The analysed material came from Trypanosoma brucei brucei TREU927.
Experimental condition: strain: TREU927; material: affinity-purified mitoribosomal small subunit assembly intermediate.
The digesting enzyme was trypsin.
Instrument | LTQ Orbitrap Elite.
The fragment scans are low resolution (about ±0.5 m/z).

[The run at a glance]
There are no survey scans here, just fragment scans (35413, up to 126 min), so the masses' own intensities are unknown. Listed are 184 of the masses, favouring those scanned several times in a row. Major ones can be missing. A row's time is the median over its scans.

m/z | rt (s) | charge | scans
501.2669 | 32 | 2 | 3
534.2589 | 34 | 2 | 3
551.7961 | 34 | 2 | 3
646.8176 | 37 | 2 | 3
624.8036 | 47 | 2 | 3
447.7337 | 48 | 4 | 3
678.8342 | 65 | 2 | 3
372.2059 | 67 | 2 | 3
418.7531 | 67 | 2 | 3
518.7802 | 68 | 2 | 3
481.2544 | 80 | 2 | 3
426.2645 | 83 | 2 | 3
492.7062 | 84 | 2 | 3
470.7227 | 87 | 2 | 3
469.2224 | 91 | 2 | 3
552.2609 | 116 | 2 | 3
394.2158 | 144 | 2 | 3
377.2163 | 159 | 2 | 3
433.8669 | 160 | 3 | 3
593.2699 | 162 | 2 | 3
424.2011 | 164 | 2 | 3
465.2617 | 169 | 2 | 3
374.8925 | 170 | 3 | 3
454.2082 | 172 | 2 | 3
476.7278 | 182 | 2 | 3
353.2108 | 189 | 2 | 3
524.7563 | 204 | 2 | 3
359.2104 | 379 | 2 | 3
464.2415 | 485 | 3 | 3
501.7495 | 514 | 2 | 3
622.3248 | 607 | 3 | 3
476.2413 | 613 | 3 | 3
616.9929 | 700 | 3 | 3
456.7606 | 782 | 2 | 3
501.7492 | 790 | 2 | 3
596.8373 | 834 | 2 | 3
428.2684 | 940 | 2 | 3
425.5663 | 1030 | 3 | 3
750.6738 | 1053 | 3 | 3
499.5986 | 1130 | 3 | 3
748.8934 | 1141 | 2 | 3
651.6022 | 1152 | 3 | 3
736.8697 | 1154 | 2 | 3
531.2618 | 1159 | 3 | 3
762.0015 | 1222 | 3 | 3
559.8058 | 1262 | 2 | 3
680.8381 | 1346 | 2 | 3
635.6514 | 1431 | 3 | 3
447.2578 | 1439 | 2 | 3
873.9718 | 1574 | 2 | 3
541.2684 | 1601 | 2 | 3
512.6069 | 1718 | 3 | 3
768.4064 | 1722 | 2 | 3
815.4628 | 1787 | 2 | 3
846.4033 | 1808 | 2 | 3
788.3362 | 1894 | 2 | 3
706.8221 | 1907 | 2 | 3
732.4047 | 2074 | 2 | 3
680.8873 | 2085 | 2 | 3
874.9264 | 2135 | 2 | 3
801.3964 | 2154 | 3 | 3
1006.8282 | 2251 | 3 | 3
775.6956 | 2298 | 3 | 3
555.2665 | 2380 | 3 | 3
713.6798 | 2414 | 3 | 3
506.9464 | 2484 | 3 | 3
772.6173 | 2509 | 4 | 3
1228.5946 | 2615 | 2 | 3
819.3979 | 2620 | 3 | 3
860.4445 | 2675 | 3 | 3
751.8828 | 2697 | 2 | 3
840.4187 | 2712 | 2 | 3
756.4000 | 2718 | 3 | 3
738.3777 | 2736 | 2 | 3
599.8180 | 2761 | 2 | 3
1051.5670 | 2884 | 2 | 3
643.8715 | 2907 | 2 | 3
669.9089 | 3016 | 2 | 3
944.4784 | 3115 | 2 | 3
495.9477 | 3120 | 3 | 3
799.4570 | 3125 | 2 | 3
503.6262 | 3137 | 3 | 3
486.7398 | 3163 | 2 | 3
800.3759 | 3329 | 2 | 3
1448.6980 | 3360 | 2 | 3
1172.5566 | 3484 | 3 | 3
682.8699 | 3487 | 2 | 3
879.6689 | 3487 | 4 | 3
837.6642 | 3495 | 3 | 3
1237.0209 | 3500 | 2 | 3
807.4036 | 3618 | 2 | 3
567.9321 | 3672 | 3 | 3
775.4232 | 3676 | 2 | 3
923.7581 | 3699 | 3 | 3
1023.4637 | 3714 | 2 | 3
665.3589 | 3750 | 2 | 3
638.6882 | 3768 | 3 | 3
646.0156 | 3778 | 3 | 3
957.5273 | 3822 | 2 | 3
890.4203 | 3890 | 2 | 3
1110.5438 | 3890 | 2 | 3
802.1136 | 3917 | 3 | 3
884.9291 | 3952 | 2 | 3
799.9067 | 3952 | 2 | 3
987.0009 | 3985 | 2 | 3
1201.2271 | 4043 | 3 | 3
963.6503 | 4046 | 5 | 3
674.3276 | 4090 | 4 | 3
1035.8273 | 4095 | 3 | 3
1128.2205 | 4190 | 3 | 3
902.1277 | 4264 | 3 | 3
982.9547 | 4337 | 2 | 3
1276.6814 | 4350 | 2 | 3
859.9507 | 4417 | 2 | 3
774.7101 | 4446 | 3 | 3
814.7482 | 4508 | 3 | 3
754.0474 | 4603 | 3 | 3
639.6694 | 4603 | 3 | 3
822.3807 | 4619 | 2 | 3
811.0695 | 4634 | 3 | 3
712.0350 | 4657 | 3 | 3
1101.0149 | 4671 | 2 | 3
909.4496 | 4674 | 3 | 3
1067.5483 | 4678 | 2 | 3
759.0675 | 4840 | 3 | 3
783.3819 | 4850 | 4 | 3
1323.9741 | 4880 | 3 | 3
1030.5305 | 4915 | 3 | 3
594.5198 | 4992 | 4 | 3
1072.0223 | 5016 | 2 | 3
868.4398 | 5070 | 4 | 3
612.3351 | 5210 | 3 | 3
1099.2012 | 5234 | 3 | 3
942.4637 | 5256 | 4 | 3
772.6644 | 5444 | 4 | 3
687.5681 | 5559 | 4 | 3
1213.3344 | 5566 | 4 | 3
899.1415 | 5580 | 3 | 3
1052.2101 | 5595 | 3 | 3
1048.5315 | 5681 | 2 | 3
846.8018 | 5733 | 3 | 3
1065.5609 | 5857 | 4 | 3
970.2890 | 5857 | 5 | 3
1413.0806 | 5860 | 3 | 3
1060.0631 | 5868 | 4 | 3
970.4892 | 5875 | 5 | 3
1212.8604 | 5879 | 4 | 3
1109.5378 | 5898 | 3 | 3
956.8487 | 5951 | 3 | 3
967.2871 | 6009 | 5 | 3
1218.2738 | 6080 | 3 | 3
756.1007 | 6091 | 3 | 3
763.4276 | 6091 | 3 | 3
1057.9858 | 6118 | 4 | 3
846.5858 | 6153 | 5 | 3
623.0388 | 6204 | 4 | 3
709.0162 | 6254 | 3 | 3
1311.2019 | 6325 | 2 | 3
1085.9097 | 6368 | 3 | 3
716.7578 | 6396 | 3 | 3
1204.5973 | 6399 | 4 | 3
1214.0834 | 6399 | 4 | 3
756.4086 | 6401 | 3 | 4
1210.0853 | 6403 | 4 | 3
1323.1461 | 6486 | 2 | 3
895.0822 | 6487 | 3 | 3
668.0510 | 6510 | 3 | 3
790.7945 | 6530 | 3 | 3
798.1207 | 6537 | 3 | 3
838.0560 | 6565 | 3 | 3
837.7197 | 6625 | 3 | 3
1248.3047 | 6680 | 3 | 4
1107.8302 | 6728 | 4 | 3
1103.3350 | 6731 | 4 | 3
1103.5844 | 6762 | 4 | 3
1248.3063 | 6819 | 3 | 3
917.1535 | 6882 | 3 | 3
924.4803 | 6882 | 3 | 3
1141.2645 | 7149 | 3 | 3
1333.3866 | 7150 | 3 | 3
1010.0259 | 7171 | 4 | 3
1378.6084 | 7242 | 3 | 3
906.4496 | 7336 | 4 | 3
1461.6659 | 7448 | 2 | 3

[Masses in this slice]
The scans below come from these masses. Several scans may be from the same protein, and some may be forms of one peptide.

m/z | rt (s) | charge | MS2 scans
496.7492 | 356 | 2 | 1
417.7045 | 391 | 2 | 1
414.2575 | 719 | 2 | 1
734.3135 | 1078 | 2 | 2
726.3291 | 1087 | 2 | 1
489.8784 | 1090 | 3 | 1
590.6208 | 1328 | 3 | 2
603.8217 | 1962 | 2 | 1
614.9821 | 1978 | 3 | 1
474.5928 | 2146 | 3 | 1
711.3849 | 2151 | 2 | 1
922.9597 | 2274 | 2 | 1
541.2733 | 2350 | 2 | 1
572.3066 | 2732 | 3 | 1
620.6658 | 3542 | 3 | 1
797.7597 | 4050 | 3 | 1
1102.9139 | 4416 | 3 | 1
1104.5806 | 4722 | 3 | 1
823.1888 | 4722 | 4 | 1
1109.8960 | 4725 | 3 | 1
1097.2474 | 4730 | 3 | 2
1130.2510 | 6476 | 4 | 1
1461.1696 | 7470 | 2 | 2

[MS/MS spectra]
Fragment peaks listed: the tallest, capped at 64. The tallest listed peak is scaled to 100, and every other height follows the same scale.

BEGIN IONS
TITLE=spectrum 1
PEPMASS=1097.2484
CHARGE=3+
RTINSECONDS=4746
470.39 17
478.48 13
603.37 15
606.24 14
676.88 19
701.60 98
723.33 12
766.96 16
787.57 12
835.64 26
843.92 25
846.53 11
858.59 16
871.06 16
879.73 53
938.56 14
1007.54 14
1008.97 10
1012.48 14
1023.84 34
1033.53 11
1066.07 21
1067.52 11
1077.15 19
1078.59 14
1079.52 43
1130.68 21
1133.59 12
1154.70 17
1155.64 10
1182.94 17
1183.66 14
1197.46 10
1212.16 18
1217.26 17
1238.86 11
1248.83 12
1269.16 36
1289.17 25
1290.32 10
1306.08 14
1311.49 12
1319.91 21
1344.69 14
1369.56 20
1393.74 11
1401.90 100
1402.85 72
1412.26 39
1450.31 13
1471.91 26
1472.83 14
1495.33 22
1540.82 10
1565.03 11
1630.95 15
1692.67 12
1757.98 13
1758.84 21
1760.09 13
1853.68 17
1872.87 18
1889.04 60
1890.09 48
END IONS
Top candidate: YINIVSPTDVAANISAGAMPPEANVAAALPVPR
ID confidence: probable, 90%
Protein: Uncharacterized protein (Tb05.27M3.100, Q57Z82)
Fragment ions: 603.37 -> b5, 701.60 -> y14(2+), 723.33 -> y7, 766.96 -> y15(2+), 787.57 -> b7, 843.92 -> b17(2+), 879.73 -> b18(2+), 1007.54 -> y10, 1023.84 -> y21(2+), 1078.59 -> y11, 1248.83 -> b25(2+), 1319.91 -> b27(2+), 1344.69 -> y28(2+), 1393.74 -> y29(2+), 1401.90 -> y14, 1402.85 -> y14 M+1, 1450.31 -> y30(2+), 1471.91 -> b14, 1472.83 -> b14 M+1, 1540.82 -> b15-18, 1757.98 -> b18, 1889.04 -> b19, 1890.09 -> b19 M+1

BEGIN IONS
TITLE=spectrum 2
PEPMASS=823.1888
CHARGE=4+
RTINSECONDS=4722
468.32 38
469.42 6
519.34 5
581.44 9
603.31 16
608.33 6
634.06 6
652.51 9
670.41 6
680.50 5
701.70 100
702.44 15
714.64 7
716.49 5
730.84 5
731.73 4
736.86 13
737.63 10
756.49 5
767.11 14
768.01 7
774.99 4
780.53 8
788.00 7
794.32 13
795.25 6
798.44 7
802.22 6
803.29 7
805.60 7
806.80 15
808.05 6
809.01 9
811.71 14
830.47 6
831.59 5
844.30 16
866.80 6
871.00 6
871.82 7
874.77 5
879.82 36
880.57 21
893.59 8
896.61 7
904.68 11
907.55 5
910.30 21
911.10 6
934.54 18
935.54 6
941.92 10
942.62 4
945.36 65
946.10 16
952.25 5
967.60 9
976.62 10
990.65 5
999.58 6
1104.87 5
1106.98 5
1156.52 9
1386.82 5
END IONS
Same neutral mass as scan 1, at another charge and at about the same time. The peaks in common include that scan's b5, b17(2+), b18(2+), y14(2+) and y15(2+).
Top candidate: YINIVSPTDVAANISAGAMPPEANVAAALPVPR
ID confidence: probable, 90%
Protein: Uncharacterized protein (Tb05.27M3.100, Q57Z82)
Fragment ions: 468.32 -> y4, 469.42 -> y4 M+1, 581.44 -> y5, 603.31 -> b5, 652.51 -> y6, 701.70 -> y14(2+), 767.11 -> y15(2+), 794.32 -> y8, 795.25 -> y8 M+1, 844.30 -> b17(2+), 879.82 -> b18(2+), 893.59 -> y9, 910.30 -> y19(2+), 945.36 -> b19(2+), 990.65 -> y10-17, 1156.52 -> b11-17

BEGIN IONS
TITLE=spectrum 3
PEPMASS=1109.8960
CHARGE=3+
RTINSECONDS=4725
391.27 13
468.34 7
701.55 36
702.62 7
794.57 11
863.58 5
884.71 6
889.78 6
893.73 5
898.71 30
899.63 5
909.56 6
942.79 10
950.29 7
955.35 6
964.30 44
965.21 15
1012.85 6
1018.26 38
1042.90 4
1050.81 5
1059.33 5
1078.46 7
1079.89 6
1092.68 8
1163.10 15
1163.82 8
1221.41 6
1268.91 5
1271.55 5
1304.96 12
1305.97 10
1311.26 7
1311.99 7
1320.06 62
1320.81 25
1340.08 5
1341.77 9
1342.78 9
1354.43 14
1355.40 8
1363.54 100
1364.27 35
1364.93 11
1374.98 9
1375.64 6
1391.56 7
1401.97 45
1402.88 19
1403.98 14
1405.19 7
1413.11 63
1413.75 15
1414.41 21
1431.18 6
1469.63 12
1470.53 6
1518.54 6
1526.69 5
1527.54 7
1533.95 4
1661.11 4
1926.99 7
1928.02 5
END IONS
Top candidate: YINIVSPTDVAANISAGAMPPEANVAAALPVPR + a calcium ion in place of two protons (+37.947 Da) (site open)
ID confidence: possible, 40%
Competing matches: other [possible, 60%]
Protein: Uncharacterized protein (Tb05.27M3.100, Q57Z82), if the peptide is right
Fragment ions: 391.27 -> b3, 468.34 -> y4, 701.55 -> y14(2+), 794.57 -> y8, 889.78 -> b18-18(2+), 893.73 -> y9, 898.71 -> b18(2+), 964.30 -> b19(2+), 1012.85 -> b20(2+), 1059.33 -> y22(2+), 1271.55 -> y26(2+), 1304.96 -> y13, 1305.97 -> y13 M+1, 1320.06 -> y27(2+), 1354.43 -> y28-18(2+), 1363.54 -> y28(2+), 1401.97 -> y14, 1402.88 -> y14 M+1, 1413.11 -> y29(2+), 1469.63 -> y30(2+), 1526.69 -> y31(2+), 1661.11 -> y17, 1926.99 -> b19, 1928.02 -> b19 M+1

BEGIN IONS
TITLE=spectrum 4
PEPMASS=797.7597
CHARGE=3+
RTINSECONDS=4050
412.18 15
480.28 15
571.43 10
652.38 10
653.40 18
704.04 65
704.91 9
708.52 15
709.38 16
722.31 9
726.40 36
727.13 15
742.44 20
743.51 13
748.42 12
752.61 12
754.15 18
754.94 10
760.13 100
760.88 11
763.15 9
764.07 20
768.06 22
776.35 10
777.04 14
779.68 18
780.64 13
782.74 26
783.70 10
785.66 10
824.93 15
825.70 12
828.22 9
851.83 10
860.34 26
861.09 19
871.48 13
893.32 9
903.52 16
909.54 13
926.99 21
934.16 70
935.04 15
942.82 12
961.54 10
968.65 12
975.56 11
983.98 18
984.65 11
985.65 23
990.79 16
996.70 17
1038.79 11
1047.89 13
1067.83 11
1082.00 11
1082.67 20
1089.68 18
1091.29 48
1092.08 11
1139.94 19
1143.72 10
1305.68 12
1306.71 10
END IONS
Top candidate: LPSNLFALETPSHLEYVYLGK
ID confidence: confident, 99%
Protein: Uncharacterized protein (Tb07.27M11.920, Q57WP3)
Fragment ions: 412.18 -> b4, 480.28 -> y4, 653.40 -> y11(2+), 704.04 -> y12(2+), 726.40 -> b7-17, 742.44 -> y6, 760.88 -> b14(2+), 824.93 -> y14(2+), 871.48 -> y7, 934.16 -> y16(2+), 984.65 -> y8, 985.65 -> b9, 990.79 -> y17(2+), 1047.89 -> y18(2+), 1091.29 -> y19(2+), 1139.94 -> y20(2+), 1305.68 -> y11, 1306.71 -> y11 M+1

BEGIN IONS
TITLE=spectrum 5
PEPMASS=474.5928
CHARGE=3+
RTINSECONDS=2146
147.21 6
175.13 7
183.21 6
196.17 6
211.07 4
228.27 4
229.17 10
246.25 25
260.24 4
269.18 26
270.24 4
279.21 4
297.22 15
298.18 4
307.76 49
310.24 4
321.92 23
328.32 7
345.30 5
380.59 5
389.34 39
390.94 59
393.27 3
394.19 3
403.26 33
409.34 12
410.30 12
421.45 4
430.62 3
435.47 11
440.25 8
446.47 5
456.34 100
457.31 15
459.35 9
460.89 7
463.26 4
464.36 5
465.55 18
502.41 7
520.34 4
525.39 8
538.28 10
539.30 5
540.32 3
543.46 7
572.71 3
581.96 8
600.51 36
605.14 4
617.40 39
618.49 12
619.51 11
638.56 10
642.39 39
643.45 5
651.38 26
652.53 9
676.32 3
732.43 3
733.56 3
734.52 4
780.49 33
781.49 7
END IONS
Top candidate: ALRSDVYDELLK
ID confidence: confident, 99%
Protein: Uncharacterized protein (Tb05.27M3.100, Q57Z82)
Fragment ions: 147.21 -> y1, 260.24 -> y2, 321.92 -> b6(2+), 390.94 -> y6(2+), 403.26 -> b7(2+), 410.30 -> b4-18, 440.25 -> y7(2+), 460.89 -> b8(2+), 502.41 -> y4, 543.46 -> b5, 581.96 -> b10(2+), 617.40 -> y5, 618.49 -> y5 M+1, 638.56 -> b11(2+), 642.39 -> b6, 643.45 -> b6 M+1, 780.49 -> y6, 781.49 -> y6 M+1

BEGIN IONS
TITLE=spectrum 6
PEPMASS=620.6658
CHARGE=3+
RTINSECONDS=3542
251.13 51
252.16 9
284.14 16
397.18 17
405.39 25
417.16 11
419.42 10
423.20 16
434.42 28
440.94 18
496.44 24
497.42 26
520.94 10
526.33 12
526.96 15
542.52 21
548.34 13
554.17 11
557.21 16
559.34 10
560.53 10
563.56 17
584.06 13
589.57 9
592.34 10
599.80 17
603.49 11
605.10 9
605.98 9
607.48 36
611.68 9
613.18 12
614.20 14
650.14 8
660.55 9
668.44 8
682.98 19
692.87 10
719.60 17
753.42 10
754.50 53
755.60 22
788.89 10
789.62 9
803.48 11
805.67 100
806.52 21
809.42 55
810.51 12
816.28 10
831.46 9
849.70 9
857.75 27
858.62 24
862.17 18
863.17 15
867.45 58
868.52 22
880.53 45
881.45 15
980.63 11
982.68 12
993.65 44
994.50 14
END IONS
Top candidate: HLGDVTADALLEEVLHK
ID confidence: confident, 99%
Protein: Uncharacterized protein (Tb07.27M11.920, Q57WP3)
Fragment ions: 251.13 -> b2, 284.14 -> y2, 397.18 -> y3, 405.39 -> b8(2+) or b4-18, 423.20 -> b4, 440.94 -> b9(2+), 496.44 -> y4, 497.42 -> b10(2+), 526.33 -> y9(2+), 554.17 -> b11(2+), 584.06 -> y10(2+), 682.98 -> b13(2+), 719.60 -> y13(2+), 754.50 -> y6, 755.60 -> y6 M+1, 788.89 -> b15(2+), 805.67 -> y15(2+), 809.42 -> b8, 810.51 -> b8 M+1, 857.75 -> b16(2+), 862.17 -> y16(2+), 867.45 -> y7, 868.52 -> y7 M+1, 880.53 -> b9, 881.45 -> b9 M+1, 980.63 -> y8, 993.65 -> b10, 994.50 -> b10 M+1

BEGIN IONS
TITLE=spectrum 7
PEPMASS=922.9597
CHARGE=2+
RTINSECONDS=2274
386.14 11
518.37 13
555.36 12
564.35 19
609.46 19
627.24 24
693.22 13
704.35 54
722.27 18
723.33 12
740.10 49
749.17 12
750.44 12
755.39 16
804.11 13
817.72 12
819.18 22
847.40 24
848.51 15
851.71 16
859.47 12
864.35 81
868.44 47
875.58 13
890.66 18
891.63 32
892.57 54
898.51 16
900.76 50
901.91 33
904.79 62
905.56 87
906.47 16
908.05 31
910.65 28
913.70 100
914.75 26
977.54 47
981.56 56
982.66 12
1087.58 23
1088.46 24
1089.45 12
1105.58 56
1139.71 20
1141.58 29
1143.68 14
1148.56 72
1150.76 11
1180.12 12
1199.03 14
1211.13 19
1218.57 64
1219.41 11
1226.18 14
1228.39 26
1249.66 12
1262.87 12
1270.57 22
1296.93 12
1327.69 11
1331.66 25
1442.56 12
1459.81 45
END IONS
Top candidate: SQAVQLLQIC[+57.0215]GEGDAQK
ID confidence: confident, 99%
Protein: Uncharacterized protein (Tb07.27M11.920, Q57WP3)
Fragment ions: 386.14 -> b4, 518.37 -> y5, 627.24 -> b6, 704.35 -> y7, 864.35 -> y8, 868.44 -> b8, 913.70 -> parent-18(2+), 977.54 -> y9, 981.56 -> b9, 982.66 -> b9 M+1, 1088.46 -> y10-17, 1089.45 -> y10-17 M+1, 1105.58 -> y10, 1141.58 -> b10, 1218.57 -> y11, 1219.41 -> y11 M+1, 1327.69 -> b12, 1331.66 -> y12, 1459.81 -> y13

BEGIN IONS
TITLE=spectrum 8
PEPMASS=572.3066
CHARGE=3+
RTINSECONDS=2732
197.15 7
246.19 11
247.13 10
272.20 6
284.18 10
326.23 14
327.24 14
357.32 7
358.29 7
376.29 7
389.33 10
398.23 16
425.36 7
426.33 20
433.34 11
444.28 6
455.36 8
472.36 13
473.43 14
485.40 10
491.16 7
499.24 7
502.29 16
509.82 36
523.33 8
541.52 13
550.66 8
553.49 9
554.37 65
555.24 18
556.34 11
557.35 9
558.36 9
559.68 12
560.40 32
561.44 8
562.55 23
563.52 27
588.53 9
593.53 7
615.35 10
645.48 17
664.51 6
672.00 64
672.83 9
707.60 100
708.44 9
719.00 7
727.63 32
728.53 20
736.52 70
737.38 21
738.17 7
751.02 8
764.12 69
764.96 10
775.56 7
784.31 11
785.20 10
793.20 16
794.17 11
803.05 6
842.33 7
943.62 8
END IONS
Top candidate: STIAWYQHLLAQQR
ID confidence: confident, 99%
Protein: Uncharacterized protein (Tb07.27M11.920, Q57WP3)
Fragment ions: 284.18 -> b3-18, 433.34 -> y7(2+), 485.40 -> b8-18(2+) or y4-17, 502.29 -> y4, 509.82 -> y12(3+), 615.35 -> y5, 672.00 -> y10(2+), 707.60 -> y11(2+), 764.12 -> y12(2+)

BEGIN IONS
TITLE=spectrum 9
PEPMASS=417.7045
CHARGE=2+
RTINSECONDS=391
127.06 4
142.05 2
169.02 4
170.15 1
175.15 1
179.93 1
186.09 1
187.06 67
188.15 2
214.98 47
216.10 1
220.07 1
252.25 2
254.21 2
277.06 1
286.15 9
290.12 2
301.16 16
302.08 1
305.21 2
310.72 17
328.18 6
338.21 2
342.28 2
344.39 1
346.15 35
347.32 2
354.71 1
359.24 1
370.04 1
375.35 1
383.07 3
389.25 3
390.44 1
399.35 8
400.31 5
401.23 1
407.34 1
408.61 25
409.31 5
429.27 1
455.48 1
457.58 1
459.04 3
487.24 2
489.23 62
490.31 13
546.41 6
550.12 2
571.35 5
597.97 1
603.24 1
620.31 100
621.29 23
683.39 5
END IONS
Top candidate: DVMPSTGK
ID confidence: possible, 45%
Competing matches: other [possible, 55%]
Protein: Uncharacterized protein (Tb05.27M3.100, Q57Z82), if the peptide is right
Fragment ions: 187.06 -> a2, 214.98 -> b2, 310.72 -> y6(2+), 328.18 -> b3-18, 346.15 -> b3, 408.61 -> parent-18(2+), 489.23 -> y5, 490.31 -> y5 M+1, 620.31 -> y6, 621.29 -> y6 M+1

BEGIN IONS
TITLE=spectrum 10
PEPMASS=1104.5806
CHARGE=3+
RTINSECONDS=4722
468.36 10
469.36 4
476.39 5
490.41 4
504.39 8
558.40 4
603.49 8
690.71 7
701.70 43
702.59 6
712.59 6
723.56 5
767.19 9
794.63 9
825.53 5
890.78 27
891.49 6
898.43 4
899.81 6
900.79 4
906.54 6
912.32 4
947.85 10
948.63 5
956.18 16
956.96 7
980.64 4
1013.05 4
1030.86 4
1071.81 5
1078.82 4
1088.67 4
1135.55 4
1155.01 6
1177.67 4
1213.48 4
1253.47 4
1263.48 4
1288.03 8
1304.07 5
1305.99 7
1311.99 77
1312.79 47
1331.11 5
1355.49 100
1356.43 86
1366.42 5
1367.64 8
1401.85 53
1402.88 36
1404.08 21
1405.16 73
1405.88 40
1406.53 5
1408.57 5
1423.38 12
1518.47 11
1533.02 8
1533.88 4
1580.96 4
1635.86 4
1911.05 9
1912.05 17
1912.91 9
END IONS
Top candidate: YINIVSPTDVAANISAGAMPPEANVAAALPVPR + a sodium ion in place of a proton (+21.982 Da) (site open)
ID confidence: possible, 40%
Competing matches: other [possible, 60%]
Protein: Uncharacterized protein (Tb05.27M3.100, Q57Z82), if the peptide is right
Fragment ions: 468.36 -> y4, 469.36 -> y4 M+1, 476.39 -> a4, 504.39 -> b4, 603.49 -> b5, 701.70 -> y14(2+), 723.56 -> y7, 767.19 -> y15(2+), 794.63 -> y8, 890.78 -> b18(2+), 956.18 -> b19(2+), 1078.82 -> y11, 1177.67 -> b11-18, 1263.48 -> y26(2+), 1311.99 -> y27(2+), 1355.49 -> y28(2+), 1366.42 -> b28(2+), 1401.85 -> y14, 1402.88 -> y14 M+1, 1405.16 -> y29(2+), 1518.47 -> y31(2+), 1533.02 -> y15, 1533.88 -> y15 M+1, 1580.96 -> b15, 1911.05 -> b19

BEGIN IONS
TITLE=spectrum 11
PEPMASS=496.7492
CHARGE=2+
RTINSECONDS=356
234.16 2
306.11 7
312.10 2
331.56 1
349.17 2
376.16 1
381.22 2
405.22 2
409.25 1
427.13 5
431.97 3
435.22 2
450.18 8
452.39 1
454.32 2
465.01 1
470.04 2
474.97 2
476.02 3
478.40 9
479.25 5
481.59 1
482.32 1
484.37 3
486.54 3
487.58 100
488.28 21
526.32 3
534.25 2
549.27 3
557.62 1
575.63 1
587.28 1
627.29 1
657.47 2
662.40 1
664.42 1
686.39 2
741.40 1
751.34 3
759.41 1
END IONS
Top candidate: QLSDVTDSK
ID confidence: probable, 95%
Protein: IF rod domain-containing protein (Tb11.52.0008, Q382P4)
Fragment ions: 234.16 -> y2, 427.13 -> b4-17, 450.18 -> y4, 487.58 -> parent-18(2+), 526.32 -> b5-17, 549.27 -> y5, 751.34 -> y7

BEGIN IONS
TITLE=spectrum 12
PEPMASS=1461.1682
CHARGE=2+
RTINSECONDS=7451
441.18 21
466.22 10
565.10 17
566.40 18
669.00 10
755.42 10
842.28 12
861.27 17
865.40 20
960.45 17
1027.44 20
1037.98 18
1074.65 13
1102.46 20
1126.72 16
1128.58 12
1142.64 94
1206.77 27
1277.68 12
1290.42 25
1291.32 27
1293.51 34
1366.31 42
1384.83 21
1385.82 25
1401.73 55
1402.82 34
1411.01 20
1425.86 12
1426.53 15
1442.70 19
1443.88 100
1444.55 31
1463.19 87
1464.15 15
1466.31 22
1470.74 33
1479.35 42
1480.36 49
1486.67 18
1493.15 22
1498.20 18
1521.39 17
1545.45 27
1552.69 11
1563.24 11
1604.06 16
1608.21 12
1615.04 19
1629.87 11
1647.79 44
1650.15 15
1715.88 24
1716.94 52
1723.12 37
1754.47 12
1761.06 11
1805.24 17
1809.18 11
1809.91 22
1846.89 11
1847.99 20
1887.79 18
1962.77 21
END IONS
Top candidate: none found

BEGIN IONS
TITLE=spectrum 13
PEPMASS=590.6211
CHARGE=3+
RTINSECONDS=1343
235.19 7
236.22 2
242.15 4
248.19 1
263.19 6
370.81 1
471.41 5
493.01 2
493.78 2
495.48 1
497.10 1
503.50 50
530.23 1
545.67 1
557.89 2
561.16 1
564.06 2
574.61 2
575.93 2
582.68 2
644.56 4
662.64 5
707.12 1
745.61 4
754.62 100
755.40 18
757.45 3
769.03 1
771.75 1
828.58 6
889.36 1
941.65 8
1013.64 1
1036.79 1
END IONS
Top candidate: no reliable match

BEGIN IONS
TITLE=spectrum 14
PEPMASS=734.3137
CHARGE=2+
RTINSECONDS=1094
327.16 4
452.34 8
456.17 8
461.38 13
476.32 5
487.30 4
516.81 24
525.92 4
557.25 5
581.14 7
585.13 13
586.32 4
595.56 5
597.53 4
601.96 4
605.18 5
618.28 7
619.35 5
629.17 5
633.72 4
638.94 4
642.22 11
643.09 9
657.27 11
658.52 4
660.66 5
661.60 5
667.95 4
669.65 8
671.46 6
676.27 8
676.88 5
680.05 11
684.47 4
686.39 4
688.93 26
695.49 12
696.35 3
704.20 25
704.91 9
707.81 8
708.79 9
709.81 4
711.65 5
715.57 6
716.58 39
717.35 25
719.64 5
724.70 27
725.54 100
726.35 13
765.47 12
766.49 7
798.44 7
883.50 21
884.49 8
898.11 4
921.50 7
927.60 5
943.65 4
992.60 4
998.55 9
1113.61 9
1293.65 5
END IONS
Top candidate: C[+57.0215]QEEPEAVGVVGR, carrying a calcium ion in place of two protons (+37.947 Da) at an undetermined site
ID confidence: probable, 90%
Protein: Uncharacterized protein (Tb05.27M3.100, Q57Z82)
Fragment ions: 487.30 -> y5, 516.81 -> y10-18(2+), 525.92 -> y10(2+), 557.25 -> a4, 585.13 -> b4, 657.27 -> y7, 725.54 -> parent-18(2+), 883.50 -> y9, 884.49 -> y9 M+1, 1293.65 -> b12

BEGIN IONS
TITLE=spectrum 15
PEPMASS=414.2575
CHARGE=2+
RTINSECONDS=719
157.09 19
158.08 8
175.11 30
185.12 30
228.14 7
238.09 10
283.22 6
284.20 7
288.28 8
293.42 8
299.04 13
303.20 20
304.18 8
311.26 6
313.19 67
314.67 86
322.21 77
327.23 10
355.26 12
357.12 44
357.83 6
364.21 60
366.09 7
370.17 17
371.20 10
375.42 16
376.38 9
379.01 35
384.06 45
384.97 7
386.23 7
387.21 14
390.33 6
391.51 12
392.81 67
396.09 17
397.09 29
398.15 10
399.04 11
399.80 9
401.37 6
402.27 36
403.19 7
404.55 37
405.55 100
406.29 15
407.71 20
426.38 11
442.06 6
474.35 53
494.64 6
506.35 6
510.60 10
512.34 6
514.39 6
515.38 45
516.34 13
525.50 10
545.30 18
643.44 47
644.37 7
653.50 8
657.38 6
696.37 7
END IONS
Top candidate: ALQIVQR
ID confidence: confident, 99%
Protein: Uncharacterized protein (Tb07.27M11.920, Q57WP3)
Fragment ions: 157.09 -> y1-18 or a2, 175.11 -> y1, 185.12 -> b2, 303.20 -> y2, 313.19 -> b3, 322.21 -> y5(2+), 379.01 -> y6(2+), 402.27 -> y3, 403.19 -> y3 M+1, 405.55 -> parent-18(2+), 426.38 -> b4, 515.38 -> y4, 516.34 -> y4 M+1, 525.50 -> b5, 643.44 -> y5, 644.37 -> y5 M+1, 653.50 -> b6

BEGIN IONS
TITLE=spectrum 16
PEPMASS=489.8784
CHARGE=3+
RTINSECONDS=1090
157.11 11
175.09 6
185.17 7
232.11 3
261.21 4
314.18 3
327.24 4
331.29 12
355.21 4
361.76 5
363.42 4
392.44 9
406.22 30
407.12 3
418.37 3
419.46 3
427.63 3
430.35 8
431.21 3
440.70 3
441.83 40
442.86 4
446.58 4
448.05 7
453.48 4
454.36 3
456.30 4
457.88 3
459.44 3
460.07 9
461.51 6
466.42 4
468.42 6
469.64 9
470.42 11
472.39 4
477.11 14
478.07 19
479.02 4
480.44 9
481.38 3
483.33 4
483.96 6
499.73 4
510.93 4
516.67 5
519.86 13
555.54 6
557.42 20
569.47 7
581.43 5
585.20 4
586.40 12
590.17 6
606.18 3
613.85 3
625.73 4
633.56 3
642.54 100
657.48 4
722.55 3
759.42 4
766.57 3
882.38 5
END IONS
Top candidate: C[+57.0215]QEEPEAVGVVGR with a calcium ion in place of two protons (+37.947 Da) (unlocalised)
ID confidence: probable, 90%
Protein: Uncharacterized protein (Tb05.27M3.100, Q57Z82)
Fragment ions: 157.11 -> y1-18, 175.09 -> y1, 232.11 -> y2, 261.21 -> a2, 331.29 -> y3, 406.22 -> b6(2+), 430.35 -> y4, 431.21 -> y4 M+1, 441.83 -> b7(2+), 470.42 -> y5-17, 519.86 -> b9(2+), 585.20 -> b4, 586.40 -> y6, 657.48 -> y7, 882.38 -> b7

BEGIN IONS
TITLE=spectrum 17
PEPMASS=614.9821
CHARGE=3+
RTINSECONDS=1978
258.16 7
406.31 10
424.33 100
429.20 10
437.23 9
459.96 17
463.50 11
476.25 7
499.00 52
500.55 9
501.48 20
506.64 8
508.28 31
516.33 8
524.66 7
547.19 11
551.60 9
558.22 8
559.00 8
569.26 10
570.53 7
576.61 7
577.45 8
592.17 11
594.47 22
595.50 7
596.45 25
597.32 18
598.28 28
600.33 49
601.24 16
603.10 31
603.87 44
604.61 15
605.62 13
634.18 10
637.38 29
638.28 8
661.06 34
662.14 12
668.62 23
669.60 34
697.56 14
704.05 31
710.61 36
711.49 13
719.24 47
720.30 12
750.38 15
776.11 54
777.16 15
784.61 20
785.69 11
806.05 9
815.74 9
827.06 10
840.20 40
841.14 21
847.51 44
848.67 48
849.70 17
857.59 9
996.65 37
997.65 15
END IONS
Top candidate: LVRPQESDAPLEAFDR
ID confidence: confident, 99%
Protein: Uncharacterized protein (Tb07.27M11.920, Q57WP3)
Fragment ions: 424.33 -> y7(2+), 437.23 -> y3, 459.96 -> y8(2+), 463.50 -> b8(2+), 499.00 -> b9(2+), 508.28 -> y4, 594.47 -> b5, 595.50 -> b5 M+1, 603.87 -> b11(2+), 637.38 -> y5, 638.28 -> y5 M+1, 668.62 -> b12(2+), 704.05 -> b13(2+), 750.38 -> y6, 847.51 -> y7, 996.65 -> b9, 997.65 -> b9 M+1

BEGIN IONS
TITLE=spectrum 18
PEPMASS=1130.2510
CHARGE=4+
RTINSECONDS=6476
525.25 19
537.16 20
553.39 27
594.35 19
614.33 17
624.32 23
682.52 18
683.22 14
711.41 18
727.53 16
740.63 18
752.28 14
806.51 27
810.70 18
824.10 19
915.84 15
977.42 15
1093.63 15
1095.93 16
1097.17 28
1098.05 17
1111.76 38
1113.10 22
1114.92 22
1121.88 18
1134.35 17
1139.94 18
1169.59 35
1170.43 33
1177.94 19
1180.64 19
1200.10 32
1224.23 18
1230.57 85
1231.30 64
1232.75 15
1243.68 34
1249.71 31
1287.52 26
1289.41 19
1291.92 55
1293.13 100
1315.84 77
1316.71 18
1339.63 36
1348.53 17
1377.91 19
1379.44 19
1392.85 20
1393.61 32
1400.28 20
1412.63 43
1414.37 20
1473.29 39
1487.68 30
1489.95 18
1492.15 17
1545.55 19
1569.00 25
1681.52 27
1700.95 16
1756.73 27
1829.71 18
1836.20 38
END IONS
Top candidate: no reliable match

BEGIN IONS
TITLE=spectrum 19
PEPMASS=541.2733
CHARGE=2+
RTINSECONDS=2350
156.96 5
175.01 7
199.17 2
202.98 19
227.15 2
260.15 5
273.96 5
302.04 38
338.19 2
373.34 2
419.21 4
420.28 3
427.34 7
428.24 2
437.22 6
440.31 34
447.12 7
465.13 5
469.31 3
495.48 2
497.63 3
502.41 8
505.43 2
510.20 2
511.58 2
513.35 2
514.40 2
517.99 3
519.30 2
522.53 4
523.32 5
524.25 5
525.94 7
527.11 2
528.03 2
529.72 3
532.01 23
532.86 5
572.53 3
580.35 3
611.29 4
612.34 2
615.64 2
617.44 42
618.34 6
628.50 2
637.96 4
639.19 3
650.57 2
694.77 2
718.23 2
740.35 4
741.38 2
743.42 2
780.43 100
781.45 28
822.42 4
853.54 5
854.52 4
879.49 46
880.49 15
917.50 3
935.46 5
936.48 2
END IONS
Compared with scan 5, the neutral mass is about 340.22 Da lighter. Shared peaks include scan 5's y2, y4, y5, y6 and y7(2+). Shifted by that mass: that scan's b5 to 202.98 (b2 here), b6 to 302.04 (b3 here).
Top candidate: SDVYDELLK
ID confidence: confident, 99%
Protein: Uncharacterized protein (Tb05.27M3.100, Q57Z82)
Fragment ions: 175.01 -> a2, 202.98 -> b2, 260.15 -> y2, 302.04 -> b3, 373.34 -> y3, 440.31 -> y7(2+), 447.12 -> b4-18, 465.13 -> b4, 502.41 -> y4, 532.01 -> parent-18(2+), 580.35 -> b5, 617.44 -> y5, 618.34 -> y5 M+1, 780.43 -> y6, 781.45 -> y6 M+1, 822.42 -> b7, 879.49 -> y7, 880.49 -> y7 M+1, 917.50 -> b8-18, 935.46 -> b8, 936.48 -> b8 M+1

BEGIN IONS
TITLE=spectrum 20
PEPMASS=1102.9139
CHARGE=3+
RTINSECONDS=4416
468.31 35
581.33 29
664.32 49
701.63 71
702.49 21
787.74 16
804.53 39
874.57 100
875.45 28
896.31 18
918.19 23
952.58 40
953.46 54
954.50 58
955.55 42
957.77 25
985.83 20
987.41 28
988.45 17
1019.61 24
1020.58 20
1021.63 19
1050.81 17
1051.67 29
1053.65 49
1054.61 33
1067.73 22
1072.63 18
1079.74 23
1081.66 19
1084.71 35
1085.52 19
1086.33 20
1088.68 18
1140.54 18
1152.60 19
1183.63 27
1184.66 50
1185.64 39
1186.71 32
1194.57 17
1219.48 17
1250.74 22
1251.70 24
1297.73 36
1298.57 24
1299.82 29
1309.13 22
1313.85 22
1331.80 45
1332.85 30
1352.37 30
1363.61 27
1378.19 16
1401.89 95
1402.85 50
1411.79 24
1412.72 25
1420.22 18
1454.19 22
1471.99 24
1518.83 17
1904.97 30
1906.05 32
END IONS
Relative to scan 2, the neutral mass is about 16.99 Da heavier. The peaks in common include scan 2's y4 and y5. Moved by the same mass, divided by the ion's charge: scan 2's b19(2+) to 953.46.
Top candidate: YINIVSPTDVAANISAGAM[+15.9949]PPEAN[+0.9840]VAAALPVPR
ID confidence: possible, 55%
Competing matches: YINIVSPTDVAAN[+0.9840]ISAGAM[+15.9949]PPEANVAAALPVPR [unlikely, 30%]; other [unlikely, 15%]
Protein: Uncharacterized protein (Tb05.27M3.100, Q57Z82)
Fragment ions, taking the likeliest candidate: 468.31 -> y4, 581.33 -> y5, 953.46 -> b19(2+), 1067.73 -> y22(2+), 1079.74 -> y11, 1152.60 -> y24(2+), 1251.70 -> y26-18(2+), 1309.13 -> y27(2+), 1363.61 -> b28(2+), 1420.22 -> b29(2+), 1471.99 -> b14, 1904.97 -> b19, 1906.05 -> b19 M+1

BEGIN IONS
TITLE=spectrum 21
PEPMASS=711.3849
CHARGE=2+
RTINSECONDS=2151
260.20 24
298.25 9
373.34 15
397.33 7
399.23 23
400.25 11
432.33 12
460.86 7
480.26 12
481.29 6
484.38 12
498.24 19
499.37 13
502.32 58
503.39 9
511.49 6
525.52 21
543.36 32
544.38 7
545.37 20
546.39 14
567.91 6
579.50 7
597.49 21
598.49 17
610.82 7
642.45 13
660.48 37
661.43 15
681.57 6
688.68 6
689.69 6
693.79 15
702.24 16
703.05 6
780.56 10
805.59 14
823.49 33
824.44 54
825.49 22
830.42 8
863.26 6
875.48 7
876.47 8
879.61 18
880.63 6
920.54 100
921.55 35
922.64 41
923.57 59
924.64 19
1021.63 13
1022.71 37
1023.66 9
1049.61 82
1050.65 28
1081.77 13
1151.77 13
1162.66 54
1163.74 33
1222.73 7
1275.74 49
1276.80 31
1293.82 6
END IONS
The same neutral mass as scan 5, in a different charge state and at about the same time. The peaks in common include scan 5's b5, b6, b8(2+), y2, y4 and y6.
Top candidate: ALRSDVYDELLK
ID confidence: confident, 99%
Protein: Uncharacterized protein (Tb05.27M3.100, Q57Z82)
Fragment ions: 260.20 -> y2, 373.34 -> y3, 460.86 -> b8(2+), 484.38 -> y4-18, 502.32 -> y4, 503.39 -> y4 M+1, 543.36 -> b5, 544.38 -> b5 M+1, 642.45 -> b6, 780.56 -> y6, 805.59 -> b7, 879.61 -> y7, 880.63 -> y7 M+1, 920.54 -> b8, 921.55 -> b8 M+1, 1049.61 -> b9, 1050.65 -> b9 M+1, 1162.66 -> b10, 1163.74 -> b10 M+1, 1275.74 -> b11, 1276.80 -> b11 M+1

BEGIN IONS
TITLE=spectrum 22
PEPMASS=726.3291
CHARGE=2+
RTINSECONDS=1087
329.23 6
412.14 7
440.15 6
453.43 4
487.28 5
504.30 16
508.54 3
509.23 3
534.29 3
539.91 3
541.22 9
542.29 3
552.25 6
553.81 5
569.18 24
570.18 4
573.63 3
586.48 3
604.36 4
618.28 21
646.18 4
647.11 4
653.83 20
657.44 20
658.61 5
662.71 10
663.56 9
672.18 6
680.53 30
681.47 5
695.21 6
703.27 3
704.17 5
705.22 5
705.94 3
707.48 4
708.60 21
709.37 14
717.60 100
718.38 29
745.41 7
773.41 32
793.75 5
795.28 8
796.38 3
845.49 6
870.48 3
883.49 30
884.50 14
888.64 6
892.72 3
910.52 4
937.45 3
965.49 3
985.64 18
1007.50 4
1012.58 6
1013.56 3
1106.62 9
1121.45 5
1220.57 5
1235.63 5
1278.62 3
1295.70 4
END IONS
Relative to scan 14, this peptide measures about 15.97 Da lighter. The peaks in common include scan 14's y5, y7 and y9. Moved by the same mass: scan 14's b4 to 569.18.
Top candidate: C[+57.0215]QEEPEAVGVVGR + a sodium ion in place of a proton (+21.982 Da) (site open)
ID confidence: probable, 90%
Protein: Uncharacterized protein (Tb05.27M3.100, Q57Z82)
Fragment ions: 329.23 -> y7(2+), 412.14 -> a3, 440.15 -> b3, 487.28 -> y5, 541.22 -> a4, 552.25 -> b4-17, 569.18 -> b4, 570.18 -> b4 M+1, 586.48 -> y6, 657.44 -> y7, 658.61 -> y7 M+1, 717.60 -> parent-18(2+), 795.28 -> b6, 796.38 -> b6 M+1, 883.49 -> y9, 884.50 -> y9 M+1, 965.49 -> b8, 1012.58 -> y10, 1013.56 -> y10 M+1, 1121.45 -> b10, 1220.57 -> b11

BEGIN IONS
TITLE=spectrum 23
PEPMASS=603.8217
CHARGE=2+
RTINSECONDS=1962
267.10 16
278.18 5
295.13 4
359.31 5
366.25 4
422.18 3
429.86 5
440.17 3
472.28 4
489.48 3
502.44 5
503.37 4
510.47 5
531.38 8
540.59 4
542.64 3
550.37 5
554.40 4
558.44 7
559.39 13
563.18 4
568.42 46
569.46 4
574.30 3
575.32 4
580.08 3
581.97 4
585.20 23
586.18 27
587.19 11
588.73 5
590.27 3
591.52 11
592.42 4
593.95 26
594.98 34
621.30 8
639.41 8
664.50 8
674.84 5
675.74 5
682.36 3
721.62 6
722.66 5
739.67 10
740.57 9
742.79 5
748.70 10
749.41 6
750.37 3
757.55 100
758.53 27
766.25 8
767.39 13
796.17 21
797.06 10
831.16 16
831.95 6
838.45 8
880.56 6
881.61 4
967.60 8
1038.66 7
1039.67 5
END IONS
Top candidate: APASLQEYLSK
ID confidence: confident, 99%
Protein: Uncharacterized protein (Tb07.27M11.920, Q57WP3)
Fragment ions: 440.17 -> b5, 510.47 -> y4, 550.37 -> b6-18, 559.39 -> y10-18(2+), 568.42 -> b6, 569.46 -> b6 M+1, 594.98 -> parent-18(2+), 621.30 -> y5-18, 639.41 -> y5, 749.41 -> y6-18, 767.39 -> y6, 880.56 -> y7, 881.61 -> y7 M+1, 967.60 -> y8, 1038.66 -> y9, 1039.67 -> y9 M+1

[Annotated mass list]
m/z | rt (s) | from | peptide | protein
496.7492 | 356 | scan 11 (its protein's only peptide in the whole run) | QLSDVTDSK | IF rod domain-containing protein (Q382P4) (rests on one peptide)
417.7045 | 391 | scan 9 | DVMPSTGK (only a guess) | Tb05.27M3.100, if the peptide is right
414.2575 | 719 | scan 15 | ALQIVQR | Tb07.27M11.920
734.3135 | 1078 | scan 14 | C[+57.0215]QEEPEAVGVVGR with a calcium ion in place of two protons (+37.947 Da) (unlocalised) | Tb05.27M3.100
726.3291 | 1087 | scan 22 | C[+57.0215]QEEPEAVGVVGR, carrying a sodium ion in place of a proton (+21.982 Da) at an undetermined site | Tb05.27M3.100
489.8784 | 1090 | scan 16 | C[+57.0215]QEEPEAVGVVGR with a calcium ion in place of two protons (+37.947 Da) (unlocalised) | Tb05.27M3.100
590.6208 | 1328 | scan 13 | unlabelled | -
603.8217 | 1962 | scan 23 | APASLQEYLSK | Tb07.27M11.920
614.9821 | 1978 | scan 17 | LVRPQESDAPLEAFDR | Tb07.27M11.920
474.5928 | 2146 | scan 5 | ALRSDVYDELLK | Tb05.27M3.100
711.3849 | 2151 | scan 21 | ALRSDVYDELLK | Tb05.27M3.100
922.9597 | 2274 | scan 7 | SQAVQLLQIC[+57.0215]GEGDAQK | Tb07.27M11.920
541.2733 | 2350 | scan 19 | SDVYDELLK | Tb05.27M3.100
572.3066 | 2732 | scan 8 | STIAWYQHLLAQQR | Tb07.27M11.920
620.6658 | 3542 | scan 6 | HLGDVTADALLEEVLHK | Tb07.27M11.920
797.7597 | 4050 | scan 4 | LPSNLFALETPSHLEYVYLGK | Tb07.27M11.920
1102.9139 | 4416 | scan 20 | YINIVSPTDVAANISAGAM[+15.9949]PPEAN[+0.9840]VAAALPVPR (uncertain) | Tb05.27M3.100
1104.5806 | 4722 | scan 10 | YINIVSPTDVAANISAGAMPPEANVAAALPVPR with a sodium ion in place of a proton (+21.982 Da) (unlocalised) (only a guess) | Tb05.27M3.100, if the peptide is right
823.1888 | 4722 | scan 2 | YINIVSPTDVAANISAGAMPPEANVAAALPVPR | Tb05.27M3.100
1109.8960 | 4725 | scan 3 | YINIVSPTDVAANISAGAMPPEANVAAALPVPR + a calcium ion in place of two protons (+37.947 Da) (site open) (only a guess) | Tb05.27M3.100, if the peptide is right
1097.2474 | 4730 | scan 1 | YINIVSPTDVAANISAGAMPPEANVAAALPVPR | Tb05.27M3.100
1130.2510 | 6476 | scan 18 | unlabelled | -
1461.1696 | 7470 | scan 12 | unlabelled | -

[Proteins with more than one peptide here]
- Scans 1, 2, 5, 14, 16, 19, 20, 21 and 22: 4 peptides of Uncharacterized protein (Tb05.27M3.100, Q57Z82). These scans cover residues 32-64, 73-84 and 103-115 of its 218 residues. Scans 3, 9 and 10 may belong here too.
- Scans 4, 6, 7, 8, 15, 17 and 23: 7 peptides of Uncharacterized protein (Tb07.27M11.920, Q57WP3). These scans cover residues 74-90, 167-190, 951-964, 1079-1099, 1120-1130 and 1366-1381 of its 1399 residues.